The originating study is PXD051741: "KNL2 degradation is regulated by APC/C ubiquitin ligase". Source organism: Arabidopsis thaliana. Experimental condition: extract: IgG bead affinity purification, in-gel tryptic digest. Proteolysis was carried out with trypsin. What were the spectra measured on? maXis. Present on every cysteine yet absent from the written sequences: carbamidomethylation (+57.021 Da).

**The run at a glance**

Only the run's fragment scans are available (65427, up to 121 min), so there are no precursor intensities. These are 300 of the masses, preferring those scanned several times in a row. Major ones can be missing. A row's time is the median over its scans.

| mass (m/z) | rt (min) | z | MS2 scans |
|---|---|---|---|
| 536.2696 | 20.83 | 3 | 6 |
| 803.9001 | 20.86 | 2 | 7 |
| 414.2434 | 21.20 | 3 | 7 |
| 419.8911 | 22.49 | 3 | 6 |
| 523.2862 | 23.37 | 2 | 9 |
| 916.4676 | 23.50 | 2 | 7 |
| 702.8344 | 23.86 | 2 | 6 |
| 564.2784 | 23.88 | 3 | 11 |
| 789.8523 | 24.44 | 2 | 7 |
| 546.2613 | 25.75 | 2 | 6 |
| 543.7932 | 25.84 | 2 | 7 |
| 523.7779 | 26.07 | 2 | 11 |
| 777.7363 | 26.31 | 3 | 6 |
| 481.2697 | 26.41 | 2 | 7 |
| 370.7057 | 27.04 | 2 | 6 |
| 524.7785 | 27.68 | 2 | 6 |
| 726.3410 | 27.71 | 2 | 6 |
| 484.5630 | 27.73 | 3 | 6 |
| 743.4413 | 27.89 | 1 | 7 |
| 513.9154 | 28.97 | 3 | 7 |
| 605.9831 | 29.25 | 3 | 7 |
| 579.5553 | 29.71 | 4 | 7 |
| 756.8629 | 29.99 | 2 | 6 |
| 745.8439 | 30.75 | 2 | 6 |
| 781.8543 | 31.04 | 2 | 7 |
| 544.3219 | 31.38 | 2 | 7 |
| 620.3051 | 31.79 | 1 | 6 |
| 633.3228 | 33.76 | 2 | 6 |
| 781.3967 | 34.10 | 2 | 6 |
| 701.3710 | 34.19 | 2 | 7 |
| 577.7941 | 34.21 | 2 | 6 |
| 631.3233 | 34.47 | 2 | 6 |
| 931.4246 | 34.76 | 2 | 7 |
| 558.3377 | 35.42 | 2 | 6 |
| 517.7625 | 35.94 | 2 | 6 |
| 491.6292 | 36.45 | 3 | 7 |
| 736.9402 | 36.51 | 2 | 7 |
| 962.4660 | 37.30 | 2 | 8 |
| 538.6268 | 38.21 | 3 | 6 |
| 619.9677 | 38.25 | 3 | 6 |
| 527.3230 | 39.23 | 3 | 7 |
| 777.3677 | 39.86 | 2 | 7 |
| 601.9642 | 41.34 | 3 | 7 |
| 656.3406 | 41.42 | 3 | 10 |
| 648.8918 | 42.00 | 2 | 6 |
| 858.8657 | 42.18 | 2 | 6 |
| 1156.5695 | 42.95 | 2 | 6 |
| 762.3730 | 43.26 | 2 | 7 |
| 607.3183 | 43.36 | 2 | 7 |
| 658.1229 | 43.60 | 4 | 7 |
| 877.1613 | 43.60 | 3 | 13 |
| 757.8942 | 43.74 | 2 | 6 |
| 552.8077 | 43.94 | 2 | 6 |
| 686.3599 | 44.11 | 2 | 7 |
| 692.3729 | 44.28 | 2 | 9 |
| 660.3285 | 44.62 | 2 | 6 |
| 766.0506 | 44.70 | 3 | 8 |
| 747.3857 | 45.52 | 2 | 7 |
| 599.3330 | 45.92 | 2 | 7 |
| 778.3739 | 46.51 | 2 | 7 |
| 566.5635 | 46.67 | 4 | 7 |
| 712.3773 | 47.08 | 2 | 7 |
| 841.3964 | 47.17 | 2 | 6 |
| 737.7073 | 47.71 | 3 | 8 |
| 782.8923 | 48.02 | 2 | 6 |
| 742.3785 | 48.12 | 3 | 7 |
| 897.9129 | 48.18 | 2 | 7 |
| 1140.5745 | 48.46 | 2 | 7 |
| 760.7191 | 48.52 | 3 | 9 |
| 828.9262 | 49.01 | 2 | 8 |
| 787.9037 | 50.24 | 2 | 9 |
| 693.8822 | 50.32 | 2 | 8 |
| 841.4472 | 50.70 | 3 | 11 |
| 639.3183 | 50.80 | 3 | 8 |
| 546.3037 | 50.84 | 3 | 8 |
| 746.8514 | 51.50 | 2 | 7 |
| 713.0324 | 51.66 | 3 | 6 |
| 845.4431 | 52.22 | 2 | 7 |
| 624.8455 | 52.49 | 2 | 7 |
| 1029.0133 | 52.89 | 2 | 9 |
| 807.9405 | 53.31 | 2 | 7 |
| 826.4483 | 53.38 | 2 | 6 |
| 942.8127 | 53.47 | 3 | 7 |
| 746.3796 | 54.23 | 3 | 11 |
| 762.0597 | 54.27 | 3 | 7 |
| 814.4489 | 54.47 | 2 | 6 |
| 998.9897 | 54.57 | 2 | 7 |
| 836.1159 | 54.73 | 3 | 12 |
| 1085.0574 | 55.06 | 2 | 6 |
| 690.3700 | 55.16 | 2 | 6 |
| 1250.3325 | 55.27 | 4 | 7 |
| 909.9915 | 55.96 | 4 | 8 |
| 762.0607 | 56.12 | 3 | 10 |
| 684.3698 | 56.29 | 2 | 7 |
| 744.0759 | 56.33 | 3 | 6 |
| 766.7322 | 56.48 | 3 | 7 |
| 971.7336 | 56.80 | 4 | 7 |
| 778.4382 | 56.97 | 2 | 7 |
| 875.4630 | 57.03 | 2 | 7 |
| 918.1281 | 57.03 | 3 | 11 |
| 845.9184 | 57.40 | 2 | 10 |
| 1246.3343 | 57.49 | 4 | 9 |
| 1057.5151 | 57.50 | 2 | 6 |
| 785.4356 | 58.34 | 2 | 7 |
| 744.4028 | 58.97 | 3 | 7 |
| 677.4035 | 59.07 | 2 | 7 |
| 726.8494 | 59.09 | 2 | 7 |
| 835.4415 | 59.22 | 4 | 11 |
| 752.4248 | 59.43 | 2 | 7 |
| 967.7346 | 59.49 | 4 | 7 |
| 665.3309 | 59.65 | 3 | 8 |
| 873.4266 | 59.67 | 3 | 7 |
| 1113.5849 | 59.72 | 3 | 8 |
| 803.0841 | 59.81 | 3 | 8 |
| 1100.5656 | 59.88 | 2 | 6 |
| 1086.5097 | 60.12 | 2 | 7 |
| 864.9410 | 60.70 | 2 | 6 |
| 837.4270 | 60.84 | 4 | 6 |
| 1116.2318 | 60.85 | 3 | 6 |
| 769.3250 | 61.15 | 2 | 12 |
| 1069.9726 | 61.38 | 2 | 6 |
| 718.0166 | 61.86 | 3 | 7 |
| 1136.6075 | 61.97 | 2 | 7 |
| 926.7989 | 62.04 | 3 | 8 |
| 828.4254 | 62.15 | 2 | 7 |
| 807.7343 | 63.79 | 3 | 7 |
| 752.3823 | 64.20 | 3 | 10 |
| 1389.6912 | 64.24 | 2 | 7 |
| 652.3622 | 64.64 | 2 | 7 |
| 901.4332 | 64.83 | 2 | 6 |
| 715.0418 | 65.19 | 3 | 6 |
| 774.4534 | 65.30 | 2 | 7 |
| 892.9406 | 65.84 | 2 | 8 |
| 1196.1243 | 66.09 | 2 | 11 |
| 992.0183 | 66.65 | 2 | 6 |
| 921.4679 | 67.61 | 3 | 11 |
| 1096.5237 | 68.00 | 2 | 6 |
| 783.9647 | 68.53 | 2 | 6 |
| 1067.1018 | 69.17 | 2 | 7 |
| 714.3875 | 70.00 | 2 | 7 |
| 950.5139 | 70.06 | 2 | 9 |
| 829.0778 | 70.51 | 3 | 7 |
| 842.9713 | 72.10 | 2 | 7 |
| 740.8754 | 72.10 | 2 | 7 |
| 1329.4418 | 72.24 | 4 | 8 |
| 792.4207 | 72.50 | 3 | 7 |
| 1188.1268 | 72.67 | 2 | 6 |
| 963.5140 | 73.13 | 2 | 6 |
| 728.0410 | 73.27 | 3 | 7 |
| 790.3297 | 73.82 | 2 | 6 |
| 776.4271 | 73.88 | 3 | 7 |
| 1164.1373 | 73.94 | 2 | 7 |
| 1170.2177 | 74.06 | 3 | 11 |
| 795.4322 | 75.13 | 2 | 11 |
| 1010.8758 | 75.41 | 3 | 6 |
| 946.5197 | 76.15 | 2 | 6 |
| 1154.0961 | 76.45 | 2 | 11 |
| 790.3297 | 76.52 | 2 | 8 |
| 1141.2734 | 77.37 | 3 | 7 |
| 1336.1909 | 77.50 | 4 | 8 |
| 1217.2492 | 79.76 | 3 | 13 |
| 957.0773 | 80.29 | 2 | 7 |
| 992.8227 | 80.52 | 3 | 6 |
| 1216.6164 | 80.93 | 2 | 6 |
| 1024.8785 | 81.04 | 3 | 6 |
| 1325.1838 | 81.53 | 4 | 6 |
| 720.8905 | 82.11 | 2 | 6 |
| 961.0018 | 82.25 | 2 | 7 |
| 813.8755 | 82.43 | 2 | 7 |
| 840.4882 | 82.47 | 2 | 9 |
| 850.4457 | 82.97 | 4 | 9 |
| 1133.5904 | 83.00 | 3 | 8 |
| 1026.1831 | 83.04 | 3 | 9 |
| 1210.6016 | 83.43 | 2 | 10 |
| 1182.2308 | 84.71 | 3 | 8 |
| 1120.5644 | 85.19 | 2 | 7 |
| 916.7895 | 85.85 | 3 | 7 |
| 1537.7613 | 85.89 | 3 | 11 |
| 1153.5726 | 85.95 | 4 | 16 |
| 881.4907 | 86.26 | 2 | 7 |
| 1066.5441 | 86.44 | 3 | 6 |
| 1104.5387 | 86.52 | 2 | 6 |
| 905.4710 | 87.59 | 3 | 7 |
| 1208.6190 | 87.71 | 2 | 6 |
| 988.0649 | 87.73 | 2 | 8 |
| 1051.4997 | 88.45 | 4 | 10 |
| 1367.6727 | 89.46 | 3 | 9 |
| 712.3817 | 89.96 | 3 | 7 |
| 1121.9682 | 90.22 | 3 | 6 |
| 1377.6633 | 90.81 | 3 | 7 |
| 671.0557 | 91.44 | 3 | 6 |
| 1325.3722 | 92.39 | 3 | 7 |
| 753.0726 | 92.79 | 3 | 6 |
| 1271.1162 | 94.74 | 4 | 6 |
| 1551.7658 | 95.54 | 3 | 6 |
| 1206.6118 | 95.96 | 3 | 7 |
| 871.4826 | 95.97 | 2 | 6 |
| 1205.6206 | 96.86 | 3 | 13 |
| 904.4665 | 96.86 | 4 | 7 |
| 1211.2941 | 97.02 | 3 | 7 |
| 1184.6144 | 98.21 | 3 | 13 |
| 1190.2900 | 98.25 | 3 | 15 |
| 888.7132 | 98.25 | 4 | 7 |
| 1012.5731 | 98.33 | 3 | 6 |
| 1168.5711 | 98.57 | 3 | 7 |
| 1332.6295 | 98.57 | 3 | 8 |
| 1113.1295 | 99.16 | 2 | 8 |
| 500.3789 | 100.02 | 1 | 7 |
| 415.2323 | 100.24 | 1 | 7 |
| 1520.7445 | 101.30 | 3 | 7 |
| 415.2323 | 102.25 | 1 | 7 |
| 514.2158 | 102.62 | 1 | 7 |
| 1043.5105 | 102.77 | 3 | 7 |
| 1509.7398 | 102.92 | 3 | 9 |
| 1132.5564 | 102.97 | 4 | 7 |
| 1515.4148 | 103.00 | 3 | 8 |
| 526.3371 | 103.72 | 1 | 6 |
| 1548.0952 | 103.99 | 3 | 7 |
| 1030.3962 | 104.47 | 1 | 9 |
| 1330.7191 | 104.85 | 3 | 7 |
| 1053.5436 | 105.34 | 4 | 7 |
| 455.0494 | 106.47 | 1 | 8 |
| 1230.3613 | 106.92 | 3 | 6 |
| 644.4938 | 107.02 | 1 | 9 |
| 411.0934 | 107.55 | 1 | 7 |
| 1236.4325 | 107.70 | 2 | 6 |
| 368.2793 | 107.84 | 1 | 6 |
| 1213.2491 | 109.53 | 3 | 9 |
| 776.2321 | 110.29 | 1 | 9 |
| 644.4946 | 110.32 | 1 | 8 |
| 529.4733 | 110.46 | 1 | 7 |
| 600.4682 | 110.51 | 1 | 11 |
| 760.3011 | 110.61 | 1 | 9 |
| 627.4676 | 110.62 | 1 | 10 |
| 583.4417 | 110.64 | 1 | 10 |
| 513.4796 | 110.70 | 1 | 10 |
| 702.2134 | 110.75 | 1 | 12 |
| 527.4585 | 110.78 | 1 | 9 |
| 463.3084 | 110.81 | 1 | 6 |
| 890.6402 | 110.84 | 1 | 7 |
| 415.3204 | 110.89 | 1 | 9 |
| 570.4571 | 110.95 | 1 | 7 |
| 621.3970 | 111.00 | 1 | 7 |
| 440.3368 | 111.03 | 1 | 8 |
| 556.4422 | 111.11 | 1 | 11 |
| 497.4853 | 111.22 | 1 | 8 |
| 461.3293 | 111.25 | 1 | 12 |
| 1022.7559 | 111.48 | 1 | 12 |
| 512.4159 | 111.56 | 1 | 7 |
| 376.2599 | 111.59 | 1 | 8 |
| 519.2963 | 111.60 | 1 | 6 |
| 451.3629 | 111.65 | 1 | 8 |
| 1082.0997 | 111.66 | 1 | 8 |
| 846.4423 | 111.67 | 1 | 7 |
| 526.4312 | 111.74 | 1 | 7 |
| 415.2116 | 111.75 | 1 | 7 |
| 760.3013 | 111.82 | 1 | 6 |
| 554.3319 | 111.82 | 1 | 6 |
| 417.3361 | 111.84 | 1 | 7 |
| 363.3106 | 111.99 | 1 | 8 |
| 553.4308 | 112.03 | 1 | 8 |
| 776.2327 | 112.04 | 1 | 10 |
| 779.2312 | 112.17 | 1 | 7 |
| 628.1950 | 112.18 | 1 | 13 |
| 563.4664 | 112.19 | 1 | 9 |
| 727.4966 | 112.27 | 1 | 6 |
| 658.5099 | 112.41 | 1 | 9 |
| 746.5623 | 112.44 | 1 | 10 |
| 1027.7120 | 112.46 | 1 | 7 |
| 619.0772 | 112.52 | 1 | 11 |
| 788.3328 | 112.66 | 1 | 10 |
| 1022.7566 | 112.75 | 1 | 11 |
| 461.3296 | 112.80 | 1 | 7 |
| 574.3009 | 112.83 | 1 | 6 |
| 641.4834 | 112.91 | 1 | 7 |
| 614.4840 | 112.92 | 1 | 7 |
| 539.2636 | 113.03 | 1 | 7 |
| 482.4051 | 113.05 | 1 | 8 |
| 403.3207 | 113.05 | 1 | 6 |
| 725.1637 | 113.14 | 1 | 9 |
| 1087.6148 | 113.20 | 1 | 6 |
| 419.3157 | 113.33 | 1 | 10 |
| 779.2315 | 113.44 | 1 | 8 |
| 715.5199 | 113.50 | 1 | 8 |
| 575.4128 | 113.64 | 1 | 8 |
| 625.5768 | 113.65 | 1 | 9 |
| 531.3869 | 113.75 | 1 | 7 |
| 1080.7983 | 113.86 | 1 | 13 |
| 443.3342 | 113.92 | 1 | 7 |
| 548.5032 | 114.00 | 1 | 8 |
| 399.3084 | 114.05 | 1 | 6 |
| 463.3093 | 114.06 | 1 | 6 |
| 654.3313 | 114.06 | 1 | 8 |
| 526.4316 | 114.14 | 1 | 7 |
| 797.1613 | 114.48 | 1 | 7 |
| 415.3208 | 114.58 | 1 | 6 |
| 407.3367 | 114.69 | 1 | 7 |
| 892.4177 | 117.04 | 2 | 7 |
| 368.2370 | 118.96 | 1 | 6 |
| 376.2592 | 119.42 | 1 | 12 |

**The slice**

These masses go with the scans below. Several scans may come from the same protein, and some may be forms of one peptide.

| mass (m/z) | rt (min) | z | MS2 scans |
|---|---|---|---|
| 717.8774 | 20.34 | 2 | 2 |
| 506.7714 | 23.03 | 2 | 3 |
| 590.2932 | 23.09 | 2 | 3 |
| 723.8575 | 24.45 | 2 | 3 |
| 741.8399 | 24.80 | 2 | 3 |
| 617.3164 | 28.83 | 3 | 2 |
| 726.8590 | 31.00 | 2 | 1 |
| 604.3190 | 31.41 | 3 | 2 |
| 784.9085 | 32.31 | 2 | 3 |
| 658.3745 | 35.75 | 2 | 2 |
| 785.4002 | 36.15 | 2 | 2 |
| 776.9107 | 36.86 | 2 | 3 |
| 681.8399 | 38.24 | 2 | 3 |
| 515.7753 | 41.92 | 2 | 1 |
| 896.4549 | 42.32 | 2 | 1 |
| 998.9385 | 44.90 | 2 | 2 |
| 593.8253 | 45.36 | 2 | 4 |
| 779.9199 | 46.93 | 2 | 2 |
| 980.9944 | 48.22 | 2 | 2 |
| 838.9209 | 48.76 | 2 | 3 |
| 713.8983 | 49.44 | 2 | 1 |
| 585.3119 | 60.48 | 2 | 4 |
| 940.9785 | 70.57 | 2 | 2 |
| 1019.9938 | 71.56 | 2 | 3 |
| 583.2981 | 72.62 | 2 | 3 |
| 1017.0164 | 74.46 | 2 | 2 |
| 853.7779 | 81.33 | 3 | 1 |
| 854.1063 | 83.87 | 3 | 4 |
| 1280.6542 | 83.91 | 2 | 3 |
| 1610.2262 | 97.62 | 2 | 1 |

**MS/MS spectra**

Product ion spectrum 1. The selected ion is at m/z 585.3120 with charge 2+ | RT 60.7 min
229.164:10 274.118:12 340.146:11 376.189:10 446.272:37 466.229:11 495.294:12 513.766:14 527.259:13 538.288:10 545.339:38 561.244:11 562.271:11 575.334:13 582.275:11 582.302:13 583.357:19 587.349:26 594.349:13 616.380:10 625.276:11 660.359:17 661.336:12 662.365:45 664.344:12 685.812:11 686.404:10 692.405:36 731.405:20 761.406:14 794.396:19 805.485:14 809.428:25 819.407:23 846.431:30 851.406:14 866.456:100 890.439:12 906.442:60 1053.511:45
Assignment: [Gln->pyro-Glu]-QVLDDAVSALR - confident, 99%
Source protein: 2,4-dienoyl-CoA reductase [(3E)-enoyl-CoA-producing] (AXX17_At3g12850, A0A178V7H2)
Labelled peaks: y4 = 446.272; y5 = 545.339; y6 = 616.380; b6 = 625.276; y7 = 731.405; y8 = 846.431

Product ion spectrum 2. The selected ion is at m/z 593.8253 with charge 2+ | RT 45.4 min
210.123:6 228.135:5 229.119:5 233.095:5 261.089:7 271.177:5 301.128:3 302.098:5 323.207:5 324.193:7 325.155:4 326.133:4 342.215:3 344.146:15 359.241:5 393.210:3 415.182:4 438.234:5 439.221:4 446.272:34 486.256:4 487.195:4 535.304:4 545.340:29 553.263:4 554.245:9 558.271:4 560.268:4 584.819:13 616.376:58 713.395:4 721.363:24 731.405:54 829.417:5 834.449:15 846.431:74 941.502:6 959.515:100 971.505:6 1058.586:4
Compared with scan 1, this peptide measures about 17.03 Da heavier. Shared peaks include that scan's y4, y5, y6, y7 and y8.
Assignment: QVLDDAVSALR - confident, 99%
Source protein: 2,4-dienoyl-CoA reductase [(3E)-enoyl-CoA-producing] (AXX17_At3g12850, A0A178V7H2)
Labelled peaks: b2-H2O = 210.123; b2 = 228.135; internal LD = 229.119; y2-NH3 = 271.177; internal DDA = 302.098; b3-H2O = 323.207; b3-NH3 = 324.193; y3-NH3 = 342.215; internal LDD = 344.146; y3 = 359.241; internal LDDA = 415.182; b4-H2O = 438.234; b4-NH3 = 439.221; y4 = 446.272; y5 = 545.340; b5-H2O = 553.263; b5-NH3 = 554.245; precursor-H2O 2+ = 584.819; y6 = 616.376; y7-H2O = 713.395; y7 = 731.405; y8 = 846.431; y9-H2O = 941.502; y9 = 959.515; y10 = 1058.586

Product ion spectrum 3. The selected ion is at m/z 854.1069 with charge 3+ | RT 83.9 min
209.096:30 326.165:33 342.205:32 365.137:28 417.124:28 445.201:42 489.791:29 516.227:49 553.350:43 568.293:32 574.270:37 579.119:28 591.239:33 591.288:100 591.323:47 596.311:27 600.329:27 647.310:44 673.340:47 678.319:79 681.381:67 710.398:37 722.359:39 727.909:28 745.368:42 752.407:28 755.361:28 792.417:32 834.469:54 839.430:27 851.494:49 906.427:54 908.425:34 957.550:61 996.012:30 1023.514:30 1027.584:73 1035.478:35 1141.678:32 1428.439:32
Assignment: LDILVNAAAGNFLAAAEDLSPN[Deamidated]GFR - unlikely, 30%; alternatively IDILVNAAAGNFLAAAEDLSPN[Deamidated]GFR - unlikely, 30%
The I/L forms fit the peaks equally well.
Source protein: 2,4-dienoyl-CoA reductase [(3E)-enoyl-CoA-producing] (AXX17_At3g12850, A0A178V7H2), if the peptide is right
Labelled peaks (first sequence): b3 = 342.205; y8-NH3 2+ = 445.201; y5-NH3 = 574.270; y5 = 591.288; y6 = 678.319; y8 = 906.427; y9 = 1035.478

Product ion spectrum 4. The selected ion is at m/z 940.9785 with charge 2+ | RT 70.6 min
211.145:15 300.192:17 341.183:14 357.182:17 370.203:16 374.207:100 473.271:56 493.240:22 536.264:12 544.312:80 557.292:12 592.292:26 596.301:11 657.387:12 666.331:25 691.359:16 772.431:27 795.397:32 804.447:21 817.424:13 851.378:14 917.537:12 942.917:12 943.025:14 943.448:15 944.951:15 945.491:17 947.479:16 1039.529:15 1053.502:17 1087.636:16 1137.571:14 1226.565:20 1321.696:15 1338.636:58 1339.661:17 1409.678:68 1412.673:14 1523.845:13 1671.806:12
Assignment: unassigned

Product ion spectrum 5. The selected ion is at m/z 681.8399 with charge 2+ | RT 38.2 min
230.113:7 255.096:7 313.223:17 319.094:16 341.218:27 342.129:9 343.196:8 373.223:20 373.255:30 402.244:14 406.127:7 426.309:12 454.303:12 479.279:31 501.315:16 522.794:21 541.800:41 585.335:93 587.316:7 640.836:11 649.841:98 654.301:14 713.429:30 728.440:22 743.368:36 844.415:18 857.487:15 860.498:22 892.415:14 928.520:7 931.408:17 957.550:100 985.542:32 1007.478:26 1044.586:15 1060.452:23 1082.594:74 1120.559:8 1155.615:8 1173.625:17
Assignment: [Acetyl]-M[Oxidation]ESPFKPDVVR - confident, 99%
Source protein: 2,4-dienoyl-CoA reductase [(3E)-enoyl-CoA-producing] (AXX17_At3g12850, A0A178V7H2)
Labelled peaks: b2-CH4SO = 255.096; b2 = 319.094; b3-CH4SO = 342.129; internal PFK = 373.223; y3 = 373.255; b3 = 406.127; y8 2+ = 479.279; y9 2+ = 522.794; y5 = 585.335; y10 2+ = 587.316; precursor-CH4SO 2+ = 649.841; y6 = 713.429; y7 = 860.498; y8 = 957.550; y9 = 1044.586; y10-H2O = 1155.615; y10 = 1173.625

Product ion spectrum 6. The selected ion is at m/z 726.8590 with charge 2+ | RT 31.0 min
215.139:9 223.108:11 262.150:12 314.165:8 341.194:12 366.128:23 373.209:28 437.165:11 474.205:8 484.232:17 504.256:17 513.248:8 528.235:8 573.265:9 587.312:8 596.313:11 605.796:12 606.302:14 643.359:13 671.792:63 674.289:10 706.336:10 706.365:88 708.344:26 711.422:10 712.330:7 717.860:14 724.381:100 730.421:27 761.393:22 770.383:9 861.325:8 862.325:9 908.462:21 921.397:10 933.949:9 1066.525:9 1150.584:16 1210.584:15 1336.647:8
Assignment: ELGSGTFGTVYHGK - probable, 90%
Source protein: RAF-like serine/threonine-protein kinase 20 (RAF20, Q9SAJ2) (or a close relative)
Labelled peaks: a2 = 215.139; y3 = 341.194; y4 = 504.256; y12 2+ = 605.796; y12 2+ isotope = 606.302; precursor-H2O 2+ = 717.860; y7 = 761.393; y8 = 908.462; y10 = 1066.525; y12 = 1210.584

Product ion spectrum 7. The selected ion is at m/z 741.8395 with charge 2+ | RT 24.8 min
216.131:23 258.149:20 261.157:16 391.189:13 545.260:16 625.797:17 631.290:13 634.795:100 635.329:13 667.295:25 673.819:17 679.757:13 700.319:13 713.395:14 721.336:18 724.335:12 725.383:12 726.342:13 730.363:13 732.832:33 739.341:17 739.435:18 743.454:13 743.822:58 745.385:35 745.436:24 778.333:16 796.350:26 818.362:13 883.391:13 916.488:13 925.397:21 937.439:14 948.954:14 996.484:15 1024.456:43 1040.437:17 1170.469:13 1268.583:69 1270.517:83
Assignment: VITEDEQNYESR - probable, 90%
Source protein: Sporulation-specific protein (At1g22060, F4HZS8)
Labelled peaks: y3 = 391.189; precursor-H2O 2+ = 732.832; y6-H2O = 778.333; y6 = 796.350; y7 = 925.397; y8 = 1040.437; y10 = 1270.517

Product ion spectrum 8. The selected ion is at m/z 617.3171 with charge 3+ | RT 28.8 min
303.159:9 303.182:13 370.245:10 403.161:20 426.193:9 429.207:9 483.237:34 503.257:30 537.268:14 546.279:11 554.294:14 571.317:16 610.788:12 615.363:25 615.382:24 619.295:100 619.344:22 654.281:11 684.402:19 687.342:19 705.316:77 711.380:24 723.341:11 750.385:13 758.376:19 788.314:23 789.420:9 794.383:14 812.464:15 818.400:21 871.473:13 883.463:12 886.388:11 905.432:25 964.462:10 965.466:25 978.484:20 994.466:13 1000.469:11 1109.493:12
Assignment: no peptide assigned

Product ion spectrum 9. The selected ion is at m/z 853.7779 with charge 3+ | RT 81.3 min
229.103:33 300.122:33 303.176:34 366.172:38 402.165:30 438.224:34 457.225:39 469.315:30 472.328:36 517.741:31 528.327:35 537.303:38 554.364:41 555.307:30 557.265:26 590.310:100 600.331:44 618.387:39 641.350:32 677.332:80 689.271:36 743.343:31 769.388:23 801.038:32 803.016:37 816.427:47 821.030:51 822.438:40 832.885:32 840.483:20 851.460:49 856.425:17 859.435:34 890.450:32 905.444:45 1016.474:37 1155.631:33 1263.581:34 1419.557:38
Assignment: LDILVNAAAGNFLAAAEDLSPNGFR - possible, 40%; alternatively IDILVNAAAGNFLAAAEDLSPNGFR - unlikely, 15%
The I/L forms fit the peaks equally well.
Source protein: 2,4-dienoyl-CoA reductase [(3E)-enoyl-CoA-producing] (AXX17_At3g12850, A0A178V7H2), if the peptide is right
Labelled peaks (first sequence): y9 2+ = 517.741; b5 = 554.364; y5 = 590.310; y6 = 677.332; y8 = 905.444; y9-H2O = 1016.474

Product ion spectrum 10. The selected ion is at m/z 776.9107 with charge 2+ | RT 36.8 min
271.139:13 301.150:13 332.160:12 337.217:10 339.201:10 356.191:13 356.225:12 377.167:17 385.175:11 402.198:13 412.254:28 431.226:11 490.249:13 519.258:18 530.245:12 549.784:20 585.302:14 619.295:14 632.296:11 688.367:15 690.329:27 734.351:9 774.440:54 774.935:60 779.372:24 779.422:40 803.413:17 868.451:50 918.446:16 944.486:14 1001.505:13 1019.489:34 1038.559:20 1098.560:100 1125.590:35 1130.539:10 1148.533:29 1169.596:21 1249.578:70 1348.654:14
Assignment: VNGIAPGPIGGTPGMSK - probable, 90%
Source protein: 2,4-dienoyl-CoA reductase [(3E)-enoyl-CoA-producing] (AXX17_At3g12850, A0A178V7H2)
Labelled peaks: b3 = 271.139; internal GIAP = 339.201; internal NGIA = 356.191; y5 = 519.258; y12 2+ = 549.784; y13 2+ = 585.302; y8 = 734.351; y10 = 944.486; y11 = 1001.505; y12 = 1098.560; y13 = 1169.596

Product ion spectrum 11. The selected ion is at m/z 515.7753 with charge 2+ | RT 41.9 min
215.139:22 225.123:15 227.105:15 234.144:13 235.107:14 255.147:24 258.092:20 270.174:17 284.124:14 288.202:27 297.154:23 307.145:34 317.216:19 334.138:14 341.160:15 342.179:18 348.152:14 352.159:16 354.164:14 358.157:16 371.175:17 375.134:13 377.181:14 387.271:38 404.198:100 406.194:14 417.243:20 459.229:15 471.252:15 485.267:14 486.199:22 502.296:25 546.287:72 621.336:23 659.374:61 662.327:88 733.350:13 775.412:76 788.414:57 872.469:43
Assignment: ELELELER - probable, 85%; alternatively ELELEIER - unlikely, 15%
The I/L forms fit the peaks equally well.
Source protein: WIT1/2 N-terminal helical bundle domain-containing protein (AXX17_At2g28560, A0A178VW20)
Labelled peaks (first sequence): a2 = 215.139; b2-H2O = 225.123; b3-H2O = 354.164; y3 = 417.243; b4 = 485.267; y4 = 546.287; y5 = 659.374; y6 = 788.414
Probable co-eluting peptide: GVPLCDVLR (2+, m/z 514.78): y2 = 288.202; y3 = 387.271; y4 = 502.296; y5 = 662.327; y6 = 775.412; y7 = 872.469

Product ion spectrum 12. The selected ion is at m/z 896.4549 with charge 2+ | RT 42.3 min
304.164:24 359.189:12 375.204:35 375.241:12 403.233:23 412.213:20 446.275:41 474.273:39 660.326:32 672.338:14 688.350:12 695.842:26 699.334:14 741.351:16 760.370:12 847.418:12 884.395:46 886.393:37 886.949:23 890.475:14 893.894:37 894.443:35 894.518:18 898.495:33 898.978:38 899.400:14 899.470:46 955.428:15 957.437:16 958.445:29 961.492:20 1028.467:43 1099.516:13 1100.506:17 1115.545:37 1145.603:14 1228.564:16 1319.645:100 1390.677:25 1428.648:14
Assignment: SSELQTAIEVAEEEKK at M+1 - possible, 55%
Source protein: WIT1/2 N-terminal helical bundle domain-containing protein (AXX17_At2g28560, A0A178VW20), if the peptide is right
Labelled peaks: b7-H2O = 699.334; precursor-H2O 2+ = 886.949; y8 = 961.492; y10 = 1145.603

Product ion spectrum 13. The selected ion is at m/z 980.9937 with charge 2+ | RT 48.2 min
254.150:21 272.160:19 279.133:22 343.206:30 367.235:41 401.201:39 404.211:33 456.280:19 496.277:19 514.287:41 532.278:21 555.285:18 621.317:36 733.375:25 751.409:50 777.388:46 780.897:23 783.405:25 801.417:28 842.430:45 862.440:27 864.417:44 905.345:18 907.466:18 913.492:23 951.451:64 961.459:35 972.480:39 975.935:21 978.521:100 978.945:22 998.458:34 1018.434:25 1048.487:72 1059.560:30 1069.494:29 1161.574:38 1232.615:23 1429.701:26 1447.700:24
Assignment: TDALLSQALSNNSELEQK - probable, 90%
Source protein: WIT1/2 N-terminal helical bundle domain-containing protein (AXX17_At2g28560, A0A178VW20)
Labelled peaks: internal ALS-H2O = 254.150; internal ALS = 272.160; b4 = 401.201; y3 = 404.211; b5-H2O = 496.277; b5 = 514.287; y6 = 733.375; y14 2+ = 780.897; b9 = 913.492; y8 = 961.459; precursor-NH3 2+ = 972.480; y9 = 1048.487; y10 = 1161.574; y11 = 1232.615; y13-H2O = 1429.701; y13 = 1447.700

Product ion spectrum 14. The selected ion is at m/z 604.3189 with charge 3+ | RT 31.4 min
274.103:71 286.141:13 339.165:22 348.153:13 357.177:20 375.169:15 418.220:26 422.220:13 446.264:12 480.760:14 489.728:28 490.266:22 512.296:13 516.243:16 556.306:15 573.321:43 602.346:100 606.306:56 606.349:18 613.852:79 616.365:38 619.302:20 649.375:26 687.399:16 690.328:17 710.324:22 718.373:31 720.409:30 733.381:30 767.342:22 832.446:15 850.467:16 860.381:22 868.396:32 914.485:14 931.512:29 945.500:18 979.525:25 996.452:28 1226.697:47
Assignment: none found

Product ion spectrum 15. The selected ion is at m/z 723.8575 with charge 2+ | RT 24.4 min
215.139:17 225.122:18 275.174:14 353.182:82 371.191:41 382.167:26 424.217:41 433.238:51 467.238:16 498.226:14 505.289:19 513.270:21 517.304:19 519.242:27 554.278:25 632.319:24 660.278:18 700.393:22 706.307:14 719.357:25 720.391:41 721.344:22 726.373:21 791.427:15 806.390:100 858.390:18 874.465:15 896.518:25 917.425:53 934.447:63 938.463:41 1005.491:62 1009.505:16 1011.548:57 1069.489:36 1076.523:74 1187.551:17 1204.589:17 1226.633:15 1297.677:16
Assignment: ELQAAQSSIDEQK - confident, 99%
Source protein: WIT1/2 N-terminal helical bundle domain-containing protein (AXX17_At2g28560, A0A178VW20)
Labelled peaks: a2 = 215.139; b2-H2O = 225.122; y2 = 275.174; b3-H2O = 353.182; b3 = 371.191; b4-H2O = 424.217; b5 = 513.270; y4 = 519.242; y5 = 632.319; y6 = 719.357; y7 = 806.390; y8-NH3 = 917.425; y8 = 934.447; y9 = 1005.491; y10 = 1076.523; y11-NH3 = 1187.551; y11 = 1204.589
Probable co-eluting peptide: RLLETSPVDSQAK (2+, m/z 722.39): y4 = 433.238; b8 = 896.518; b9 = 1011.548; b11 = 1226.633; b12 = 1297.677

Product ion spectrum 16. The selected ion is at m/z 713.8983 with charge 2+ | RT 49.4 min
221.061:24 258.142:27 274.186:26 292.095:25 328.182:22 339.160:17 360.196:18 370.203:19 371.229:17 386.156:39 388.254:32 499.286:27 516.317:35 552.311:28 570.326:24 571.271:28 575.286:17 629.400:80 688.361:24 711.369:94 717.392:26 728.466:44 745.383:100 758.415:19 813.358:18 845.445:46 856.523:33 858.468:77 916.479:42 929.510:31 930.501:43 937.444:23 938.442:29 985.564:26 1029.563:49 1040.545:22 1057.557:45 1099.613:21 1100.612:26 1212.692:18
Assignment: DVLNEQVLQLQK - confident, 99%
Source protein: WIT1/2 N-terminal helical bundle domain-containing protein (AXX17_At2g28560, A0A178VW20)
Labelled peaks: y2-NH3 = 258.142; b3 = 328.182; y3-NH3 = 371.229; y3 = 388.254; y4-NH3 = 499.286; y4 = 516.317; b5 = 571.271; y5 = 629.400; y6 = 728.466; y7 = 856.523; y8 = 985.564; y9 = 1099.613; y9 isotope = 1100.612; y10 = 1212.692
Probable co-eluting peptide: SLGIQAIGLEGDVR (2+, m/z 714.40): y2 = 274.186; b6 = 570.326; y6 = 688.361; y7 = 745.383; y8 = 858.468; y10 = 1057.557

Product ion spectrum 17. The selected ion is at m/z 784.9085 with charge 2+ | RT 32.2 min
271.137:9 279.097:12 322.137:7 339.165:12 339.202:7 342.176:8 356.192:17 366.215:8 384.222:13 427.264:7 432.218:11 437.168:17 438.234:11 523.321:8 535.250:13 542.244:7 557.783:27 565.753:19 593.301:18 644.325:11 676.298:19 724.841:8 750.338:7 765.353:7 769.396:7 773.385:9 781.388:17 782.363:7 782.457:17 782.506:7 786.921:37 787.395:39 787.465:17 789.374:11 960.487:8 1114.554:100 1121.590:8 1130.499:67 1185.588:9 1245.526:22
Relative to scan 10, the neutral mass is about 16.00 Da heavier. Recurring here: scan 10's b3. Shifted by that mass, divided by the ion's charge: that scan's y5 to 535.250, y8 to 750.338, y10 to 960.487, y12 to 1114.554, y12 2+ to 557.783.
Assignment: VNGIAPGPIGGTPGM[Oxidation]SK - probable, 90%
Source protein: 2,4-dienoyl-CoA reductase [(3E)-enoyl-CoA-producing] (AXX17_At3g12850, A0A178V7H2)
Labelled peaks: b3 = 271.137; internal GIAP = 339.202; internal NGIA = 356.192; b4-H2O = 366.215; b4 = 384.222; y9 2+ = 432.218; b5-NH3 = 438.234; y5 = 535.250; y12 2+ = 557.783; y13 2+ = 593.301; y7-NH3 = 676.298; y8 = 750.338; y10 = 960.487; y12 = 1114.554; y13-CH4SO = 1121.590; y13 = 1185.588

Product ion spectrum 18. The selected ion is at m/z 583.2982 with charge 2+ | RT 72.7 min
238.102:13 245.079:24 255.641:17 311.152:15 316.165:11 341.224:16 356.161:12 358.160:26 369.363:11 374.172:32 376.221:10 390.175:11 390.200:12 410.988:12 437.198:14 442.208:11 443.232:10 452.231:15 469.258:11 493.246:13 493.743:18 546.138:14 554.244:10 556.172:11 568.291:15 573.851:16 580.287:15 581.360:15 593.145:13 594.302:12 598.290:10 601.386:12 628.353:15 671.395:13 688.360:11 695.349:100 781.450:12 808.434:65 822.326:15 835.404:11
Assignment: not identified

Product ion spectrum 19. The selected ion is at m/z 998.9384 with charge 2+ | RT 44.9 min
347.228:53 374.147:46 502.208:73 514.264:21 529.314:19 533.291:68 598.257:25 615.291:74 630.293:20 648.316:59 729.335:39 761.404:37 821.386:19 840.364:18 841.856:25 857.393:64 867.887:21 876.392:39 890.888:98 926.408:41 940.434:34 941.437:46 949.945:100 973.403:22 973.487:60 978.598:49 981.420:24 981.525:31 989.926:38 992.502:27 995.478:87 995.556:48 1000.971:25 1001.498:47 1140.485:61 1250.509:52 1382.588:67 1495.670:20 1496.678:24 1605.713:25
Assignment: not identified

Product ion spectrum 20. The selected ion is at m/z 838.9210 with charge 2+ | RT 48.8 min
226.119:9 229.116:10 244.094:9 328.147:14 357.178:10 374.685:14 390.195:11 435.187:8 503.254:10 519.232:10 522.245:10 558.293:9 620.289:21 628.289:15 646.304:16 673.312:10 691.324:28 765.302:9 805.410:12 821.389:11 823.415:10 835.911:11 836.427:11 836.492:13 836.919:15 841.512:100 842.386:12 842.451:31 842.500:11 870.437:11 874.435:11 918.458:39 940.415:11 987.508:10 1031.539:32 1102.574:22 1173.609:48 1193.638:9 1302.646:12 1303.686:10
Assignment: SSSLEAALNIATENEK - confident, 99%
Source protein: WIT1/2 N-terminal helical bundle domain-containing protein (AXX17_At2g28560, A0A178VW20)
Labelled peaks: b3-H2O = 244.094; b4-H2O = 357.178; y3 = 390.195; y4 = 519.232; y5 = 620.289; b7-H2O = 628.289; b7 = 646.304; y6-H2O = 673.312; y6 = 691.324; y8 = 918.458; y9 = 1031.539; y10 = 1102.574; y11 = 1173.609; y12 = 1302.646

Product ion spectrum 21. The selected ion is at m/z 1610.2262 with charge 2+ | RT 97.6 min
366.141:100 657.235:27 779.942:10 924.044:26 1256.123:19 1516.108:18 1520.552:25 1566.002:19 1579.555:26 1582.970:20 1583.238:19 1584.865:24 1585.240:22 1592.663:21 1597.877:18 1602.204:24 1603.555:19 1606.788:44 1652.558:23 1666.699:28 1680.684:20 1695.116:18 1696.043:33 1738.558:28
Assignment: unidentified

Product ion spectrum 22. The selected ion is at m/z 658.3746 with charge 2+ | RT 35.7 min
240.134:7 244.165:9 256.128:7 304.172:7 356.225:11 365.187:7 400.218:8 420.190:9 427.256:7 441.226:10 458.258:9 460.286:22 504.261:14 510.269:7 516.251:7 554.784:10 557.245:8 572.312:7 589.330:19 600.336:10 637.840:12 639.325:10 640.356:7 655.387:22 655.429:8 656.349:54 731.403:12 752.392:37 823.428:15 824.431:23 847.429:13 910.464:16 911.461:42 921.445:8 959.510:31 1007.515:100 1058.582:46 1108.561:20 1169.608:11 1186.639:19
Assignment: KQVLDDAVSALR at M+1 - probable, 85%
Source protein: 2,4-dienoyl-CoA reductase [(3E)-enoyl-CoA-producing] (AXX17_At3g12850, A0A178V7H2)
Labelled peaks: b2-NH3 = 240.134; b3 = 356.225; y7 = 731.403; b7-H2O = 752.392; y9 = 959.510; y10 = 1058.582; y11-NH3 = 1169.608; y11 = 1186.639

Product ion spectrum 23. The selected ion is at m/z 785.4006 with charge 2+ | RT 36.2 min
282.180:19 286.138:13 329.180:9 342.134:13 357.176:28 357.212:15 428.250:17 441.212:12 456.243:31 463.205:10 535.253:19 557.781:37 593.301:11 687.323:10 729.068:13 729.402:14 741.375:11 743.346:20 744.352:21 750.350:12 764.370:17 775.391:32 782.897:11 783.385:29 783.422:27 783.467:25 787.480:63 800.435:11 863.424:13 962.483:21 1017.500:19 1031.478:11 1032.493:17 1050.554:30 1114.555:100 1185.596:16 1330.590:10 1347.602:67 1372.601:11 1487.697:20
Against scan 17, this peptide measures about 0.98 Da heavier. The peaks in common include that scan's y5, y8, y12, y12 2+, y13 and y13 2+.
Assignment: VN[Deamidated]GIAPGPIGGTPGM[Oxidation]SK - likely, 80%; alternatively VN[Deamidated]GIAPGPIGGTP[Oxidation]GMSK - unlikely, 5%
The peaks do not settle the modification site.
Source protein: 2,4-dienoyl-CoA reductase [(3E)-enoyl-CoA-producing] (AXX17_At3g12850, A0A178V7H2)
Labelled peaks (first sequence): internal IAP = 282.180; internal N[Deamidated]GI = 286.138; internal IGGT = 329.180; internal N[Deamidated]GIA = 357.176; a5 = 428.250; b5 = 456.243; y5 = 535.253; y12 2+ = 557.781; y13 2+ = 593.301; y8 = 750.350; y9 = 863.424; y11 = 1017.500; y12-CH4SO = 1050.554; y12 = 1114.555; y13 = 1185.596

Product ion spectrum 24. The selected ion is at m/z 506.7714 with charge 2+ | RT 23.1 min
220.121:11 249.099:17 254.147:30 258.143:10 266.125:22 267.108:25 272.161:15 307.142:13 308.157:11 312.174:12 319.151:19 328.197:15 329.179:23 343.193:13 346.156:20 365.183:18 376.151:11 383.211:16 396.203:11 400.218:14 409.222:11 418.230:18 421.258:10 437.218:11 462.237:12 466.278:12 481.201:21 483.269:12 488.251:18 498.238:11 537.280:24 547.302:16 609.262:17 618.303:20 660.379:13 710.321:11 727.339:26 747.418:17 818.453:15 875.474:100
Assignment: HGASIAIMGR - confident, 99%
Source protein: 2,4-dienoyl-CoA reductase [(3E)-enoyl-CoA-producing] (AXX17_At3g12850, A0A178V7H2)
Labelled peaks: b3 = 266.125; internal ASI = 272.161; internal GASI = 329.179; y3-NH3 = 346.156; b6 = 537.280; y5 = 547.302; y6 = 660.379; y7 = 747.418; y8 = 818.453; y9 = 875.474

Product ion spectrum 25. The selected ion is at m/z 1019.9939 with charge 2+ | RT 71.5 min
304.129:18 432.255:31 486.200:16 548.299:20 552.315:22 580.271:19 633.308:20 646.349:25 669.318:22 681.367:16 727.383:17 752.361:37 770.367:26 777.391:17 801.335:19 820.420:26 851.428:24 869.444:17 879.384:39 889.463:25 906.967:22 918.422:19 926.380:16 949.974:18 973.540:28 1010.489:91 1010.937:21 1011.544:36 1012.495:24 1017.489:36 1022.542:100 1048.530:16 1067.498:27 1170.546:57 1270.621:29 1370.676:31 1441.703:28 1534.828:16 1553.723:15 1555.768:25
Assignment: DGPGGTLATVTEYMVDGSLR - probable, 90%
Source protein: RAF-like serine/threonine-protein kinase 20 (RAF20, Q9SAJ2)
Labelled peaks: y4 = 432.255; b7-H2O = 580.271; y6 = 646.349; b8 = 669.318; b9-H2O = 752.361; b9 = 770.367; y7 = 777.391; b10-H2O = 851.428; b10 = 869.444; y10 = 1170.546; y12 = 1370.676; y13 = 1441.703

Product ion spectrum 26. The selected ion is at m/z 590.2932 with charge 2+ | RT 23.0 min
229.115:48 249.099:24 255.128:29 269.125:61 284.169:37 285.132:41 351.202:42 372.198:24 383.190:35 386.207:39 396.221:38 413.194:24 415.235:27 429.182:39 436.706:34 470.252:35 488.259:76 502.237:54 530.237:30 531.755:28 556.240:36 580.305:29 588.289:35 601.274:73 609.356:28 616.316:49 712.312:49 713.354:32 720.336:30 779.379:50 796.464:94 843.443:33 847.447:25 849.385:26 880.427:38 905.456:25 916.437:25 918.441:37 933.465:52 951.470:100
Assignment: VEATYQHFGK - confident, 99%
Source protein: 2,4-dienoyl-CoA reductase [(3E)-enoyl-CoA-producing] (AXX17_At3g12850, A0A178V7H2)
Labelled peaks: b2 = 229.115; y3 = 351.202; b4-H2O = 383.190; internal QHF = 413.194; y4-H2O = 470.252; y4 = 488.259; internal TYQH = 530.237; y9-H2O 2+ = 531.755; y5 = 616.316; y6 = 779.379; y7 = 880.427; y8-H2O = 933.465; y8 = 951.470

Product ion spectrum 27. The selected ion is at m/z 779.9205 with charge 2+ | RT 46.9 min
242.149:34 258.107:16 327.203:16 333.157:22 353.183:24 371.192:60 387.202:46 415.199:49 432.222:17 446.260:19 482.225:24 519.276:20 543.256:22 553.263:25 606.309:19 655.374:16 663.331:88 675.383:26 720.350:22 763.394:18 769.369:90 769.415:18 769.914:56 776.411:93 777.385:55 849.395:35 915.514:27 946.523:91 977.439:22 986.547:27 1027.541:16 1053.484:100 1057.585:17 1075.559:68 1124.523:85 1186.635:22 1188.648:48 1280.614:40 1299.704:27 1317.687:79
Assignment: IQELEGLIGSGSVEK - confident, 99%
Source protein: WIT1/2 N-terminal helical bundle domain-containing protein (AXX17_At2g28560, A0A178VW20)
Labelled peaks: b2 = 242.149; internal QE = 258.107; b3-H2O = 353.183; b3 = 371.192; y5 = 519.276; y6 = 606.309; y7 = 663.331; y8 = 776.411; y10 = 946.523; y11 = 1075.559; y12 = 1188.648; y13 = 1317.687
Probable co-eluting peptide: QFGVAGFEESVETR (2+, m/z 778.37): b3 = 333.157; b4 = 432.222; y6 = 720.350; y7 = 849.395; y9 = 1053.484; y10 = 1124.523; y12 = 1280.614

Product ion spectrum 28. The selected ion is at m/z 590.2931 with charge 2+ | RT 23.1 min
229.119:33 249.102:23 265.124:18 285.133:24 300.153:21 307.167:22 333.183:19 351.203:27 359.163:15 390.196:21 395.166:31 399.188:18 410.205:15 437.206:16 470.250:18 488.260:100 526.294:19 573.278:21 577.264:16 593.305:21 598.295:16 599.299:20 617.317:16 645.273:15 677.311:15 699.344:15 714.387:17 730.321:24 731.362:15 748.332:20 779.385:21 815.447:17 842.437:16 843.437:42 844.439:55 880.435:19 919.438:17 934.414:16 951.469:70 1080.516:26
Same precursor as scan 26 and at about the same time. The peaks in common include that scan's b2, y3, y4, y6, y7 and y8.
Assignment: VEATYQHFGK - confident, 99%
Source protein: 2,4-dienoyl-CoA reductase [(3E)-enoyl-CoA-producing] (AXX17_At3g12850, A0A178V7H2)
Labelled peaks: b2 = 229.119; b3 = 300.153; y3 = 351.203; y6 2+ = 390.196; y4-H2O = 470.250; y4 = 488.260; y5-NH3 = 599.299; y6 = 779.385; y7 = 880.435; y8 = 951.469; y9 = 1080.516

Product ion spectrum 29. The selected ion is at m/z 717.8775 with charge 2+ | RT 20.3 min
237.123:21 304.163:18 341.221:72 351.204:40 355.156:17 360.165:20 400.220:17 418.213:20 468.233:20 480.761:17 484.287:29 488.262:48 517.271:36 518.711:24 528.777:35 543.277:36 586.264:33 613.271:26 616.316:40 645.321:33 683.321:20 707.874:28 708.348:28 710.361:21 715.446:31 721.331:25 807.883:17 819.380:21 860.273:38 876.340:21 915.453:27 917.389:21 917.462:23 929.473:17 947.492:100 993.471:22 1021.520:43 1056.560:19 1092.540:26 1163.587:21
Relative to scan 26, this peptide measures about 255.17 Da heavier. Recurring here: that scan's y3, y4 and y5. Shifted by that mass: scan 26's b2 to 484.287 (b4 here).
Assignment: RVVEATYQHFGK - probable, 90%
Source protein: 2,4-dienoyl-CoA reductase [(3E)-enoyl-CoA-producing] (AXX17_At3g12850, A0A178V7H2)
Labelled peaks: y3 = 351.204; b4 = 484.287; y4 = 488.262; y5 = 616.316; b8-H2O = 929.473; b8 = 947.492

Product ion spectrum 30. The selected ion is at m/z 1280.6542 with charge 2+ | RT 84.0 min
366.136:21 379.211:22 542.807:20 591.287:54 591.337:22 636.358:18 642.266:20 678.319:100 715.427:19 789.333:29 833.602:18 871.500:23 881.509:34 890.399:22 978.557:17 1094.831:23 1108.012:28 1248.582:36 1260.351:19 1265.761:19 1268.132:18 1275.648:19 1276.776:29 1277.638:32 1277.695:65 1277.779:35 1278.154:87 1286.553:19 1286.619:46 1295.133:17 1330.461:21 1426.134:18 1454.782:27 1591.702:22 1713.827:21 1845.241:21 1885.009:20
Assignment: LDILVNAAAGNFLAAAEDLSPN[Deamidated]GFR - possible, 45%; alternatively IDILVNAAAGNFLAAAEDLSPN[Deamidated]GFR - possible, 45%
The I/L forms fit the peaks equally well.
Source protein: 2,4-dienoyl-CoA reductase [(3E)-enoyl-CoA-producing] (AXX17_At3g12850, A0A178V7H2)
Labelled peaks (first sequence): y3 = 379.211; y5 = 591.287; y6 = 678.319; b9 = 881.509; y12 = 1248.582; b15 = 1454.782

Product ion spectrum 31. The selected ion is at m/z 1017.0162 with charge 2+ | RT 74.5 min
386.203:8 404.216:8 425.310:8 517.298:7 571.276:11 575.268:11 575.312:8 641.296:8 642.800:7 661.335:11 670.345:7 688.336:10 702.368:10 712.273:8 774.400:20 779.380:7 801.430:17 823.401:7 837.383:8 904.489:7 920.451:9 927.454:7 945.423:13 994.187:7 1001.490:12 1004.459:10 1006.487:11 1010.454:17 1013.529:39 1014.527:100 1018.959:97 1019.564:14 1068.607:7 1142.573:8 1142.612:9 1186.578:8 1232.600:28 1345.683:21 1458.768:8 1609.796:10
Assignment: VSSTEALIDELTQELEQK - probable, 90%
Source protein: WIT1/2 N-terminal helical bundle domain-containing protein (AXX17_At2g28560, A0A178VW20)
Labelled peaks: y3-H2O = 386.203; y3 = 404.216; y4 = 517.298; b6 = 575.268; b7-H2O = 670.345; y6 = 774.400; b8 = 801.430; y10 = 1232.600; y11 = 1345.683; y12 = 1458.768

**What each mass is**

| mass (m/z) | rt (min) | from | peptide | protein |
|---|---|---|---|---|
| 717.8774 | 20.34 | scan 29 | RVVEATYQHFGK | 2,4-dienoyl-CoA reductase [(3E)-enoyl-CoA-producing] (A0A178V7H2) |
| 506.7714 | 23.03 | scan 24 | HGASIAIMGR | 2,4-dienoyl-CoA reductase [(3E)-enoyl-CoA-producing] (A0A178V7H2) |
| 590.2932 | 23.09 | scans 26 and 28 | VEATYQHFGK | 2,4-dienoyl-CoA reductase [(3E)-enoyl-CoA-producing] (A0A178V7H2) |
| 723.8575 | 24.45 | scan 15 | ELQAAQSSIDEQK | WIT1/2 N-terminal helical bundle domain-containing protein (A0A178VW20) |
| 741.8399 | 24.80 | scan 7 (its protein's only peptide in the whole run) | VITEDEQNYESR | Sporulation-specific protein (F4HZS8) (rests on one peptide) |
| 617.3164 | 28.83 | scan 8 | unknown | - |
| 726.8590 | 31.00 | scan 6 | ELGSGTFGTVYHGK | RAF20 (or a close relative) |
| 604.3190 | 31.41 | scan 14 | unknown | - |
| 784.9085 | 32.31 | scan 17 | VNGIAPGPIGGTPGM[Oxidation]SK | 2,4-dienoyl-CoA reductase [(3E)-enoyl-CoA-producing] (A0A178V7H2) |
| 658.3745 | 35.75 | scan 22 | KQVLDDAVSALR at M+1 | 2,4-dienoyl-CoA reductase [(3E)-enoyl-CoA-producing] (A0A178V7H2) |
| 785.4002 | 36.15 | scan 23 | VN[Deamidated]GIAPGPIGGTPGM[Oxidation]SK (site uncertain) | 2,4-dienoyl-CoA reductase [(3E)-enoyl-CoA-producing] (A0A178V7H2) |
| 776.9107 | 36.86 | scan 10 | VNGIAPGPIGGTPGMSK | 2,4-dienoyl-CoA reductase [(3E)-enoyl-CoA-producing] (A0A178V7H2) |
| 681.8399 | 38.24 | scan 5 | [Acetyl]-M[Oxidation]ESPFKPDVVR | 2,4-dienoyl-CoA reductase [(3E)-enoyl-CoA-producing] (A0A178V7H2) |
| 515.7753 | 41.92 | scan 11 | ELELELER | WIT1/2 N-terminal helical bundle domain-containing protein (A0A178VW20) |
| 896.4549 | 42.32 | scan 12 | SSELQTAIEVAEEEKK at M+1 (uncertain) | WIT1/2 N-terminal helical bundle domain-containing protein (A0A178VW20), if the peptide is right |
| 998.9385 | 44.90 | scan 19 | unknown | - |
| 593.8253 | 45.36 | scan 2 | QVLDDAVSALR | 2,4-dienoyl-CoA reductase [(3E)-enoyl-CoA-producing] (A0A178V7H2) |
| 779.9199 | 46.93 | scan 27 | IQELEGLIGSGSVEK | WIT1/2 N-terminal helical bundle domain-containing protein (A0A178VW20) |
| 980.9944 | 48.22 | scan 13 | TDALLSQALSNNSELEQK | WIT1/2 N-terminal helical bundle domain-containing protein (A0A178VW20) |
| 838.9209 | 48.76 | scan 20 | SSSLEAALNIATENEK | WIT1/2 N-terminal helical bundle domain-containing protein (A0A178VW20) |
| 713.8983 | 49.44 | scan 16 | DVLNEQVLQLQK | WIT1/2 N-terminal helical bundle domain-containing protein (A0A178VW20) |
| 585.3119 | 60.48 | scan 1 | [Gln->pyro-Glu]-QVLDDAVSALR | 2,4-dienoyl-CoA reductase [(3E)-enoyl-CoA-producing] (A0A178V7H2) |
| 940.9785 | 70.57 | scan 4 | unknown | - |
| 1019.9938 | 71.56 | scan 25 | DGPGGTLATVTEYMVDGSLR | RAF20 |
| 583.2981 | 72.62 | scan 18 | unknown | - |
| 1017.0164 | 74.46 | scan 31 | VSSTEALIDELTQELEQK | WIT1/2 N-terminal helical bundle domain-containing protein (A0A178VW20) |
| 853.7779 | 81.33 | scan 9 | LDILVNAAAGNFLAAAEDLSPNGFR (only a guess) | 2,4-dienoyl-CoA reductase [(3E)-enoyl-CoA-producing] (A0A178V7H2), if the peptide is right |
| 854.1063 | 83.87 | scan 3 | LDILVNAAAGNFLAAAEDLSPN[Deamidated]GFR (only a guess) | 2,4-dienoyl-CoA reductase [(3E)-enoyl-CoA-producing] (A0A178V7H2), if the peptide is right |
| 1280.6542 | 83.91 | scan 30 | LDILVNAAAGNFLAAAEDLSPN[Deamidated]GFR (I or L uncertain) | 2,4-dienoyl-CoA reductase [(3E)-enoyl-CoA-producing] (A0A178V7H2) |
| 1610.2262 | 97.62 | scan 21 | unknown | - |

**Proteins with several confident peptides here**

- Scans 1, 2, 5, 10, 17, 22, 23, 24, 26, 28, 29 and 30: 8 peptides of 2,4-dienoyl-CoA reductase [(3E)-enoyl-CoA-producing] (AXX17_At3g12850, A0A178V7H2). These scans cover residues 1-11, 35-44, 46-57, 78-114 and 195-211 of its 298 residues. Scans 3 and 9 may belong here too.
- Scans 6 and 25: 2 peptides of RAF-like serine/threonine-protein kinase 20 (RAF20, Q9SAJ2). These scans cover residues 969-982 and 1036-1055 of its 1248 residues. 1 of the peptides could also come from a close relative.
- Scans 11, 13, 15, 16, 20, 27 and 31: 7 peptides of WIT1/2 N-terminal helical bundle domain-containing protein (AXX17_At2g28560, A0A178VW20). These scans cover residues 97-104, 308-325, 436-453, 685-700, 906-920 and 1180-1204 of its 1333 residues. Scan 12 may belong here too.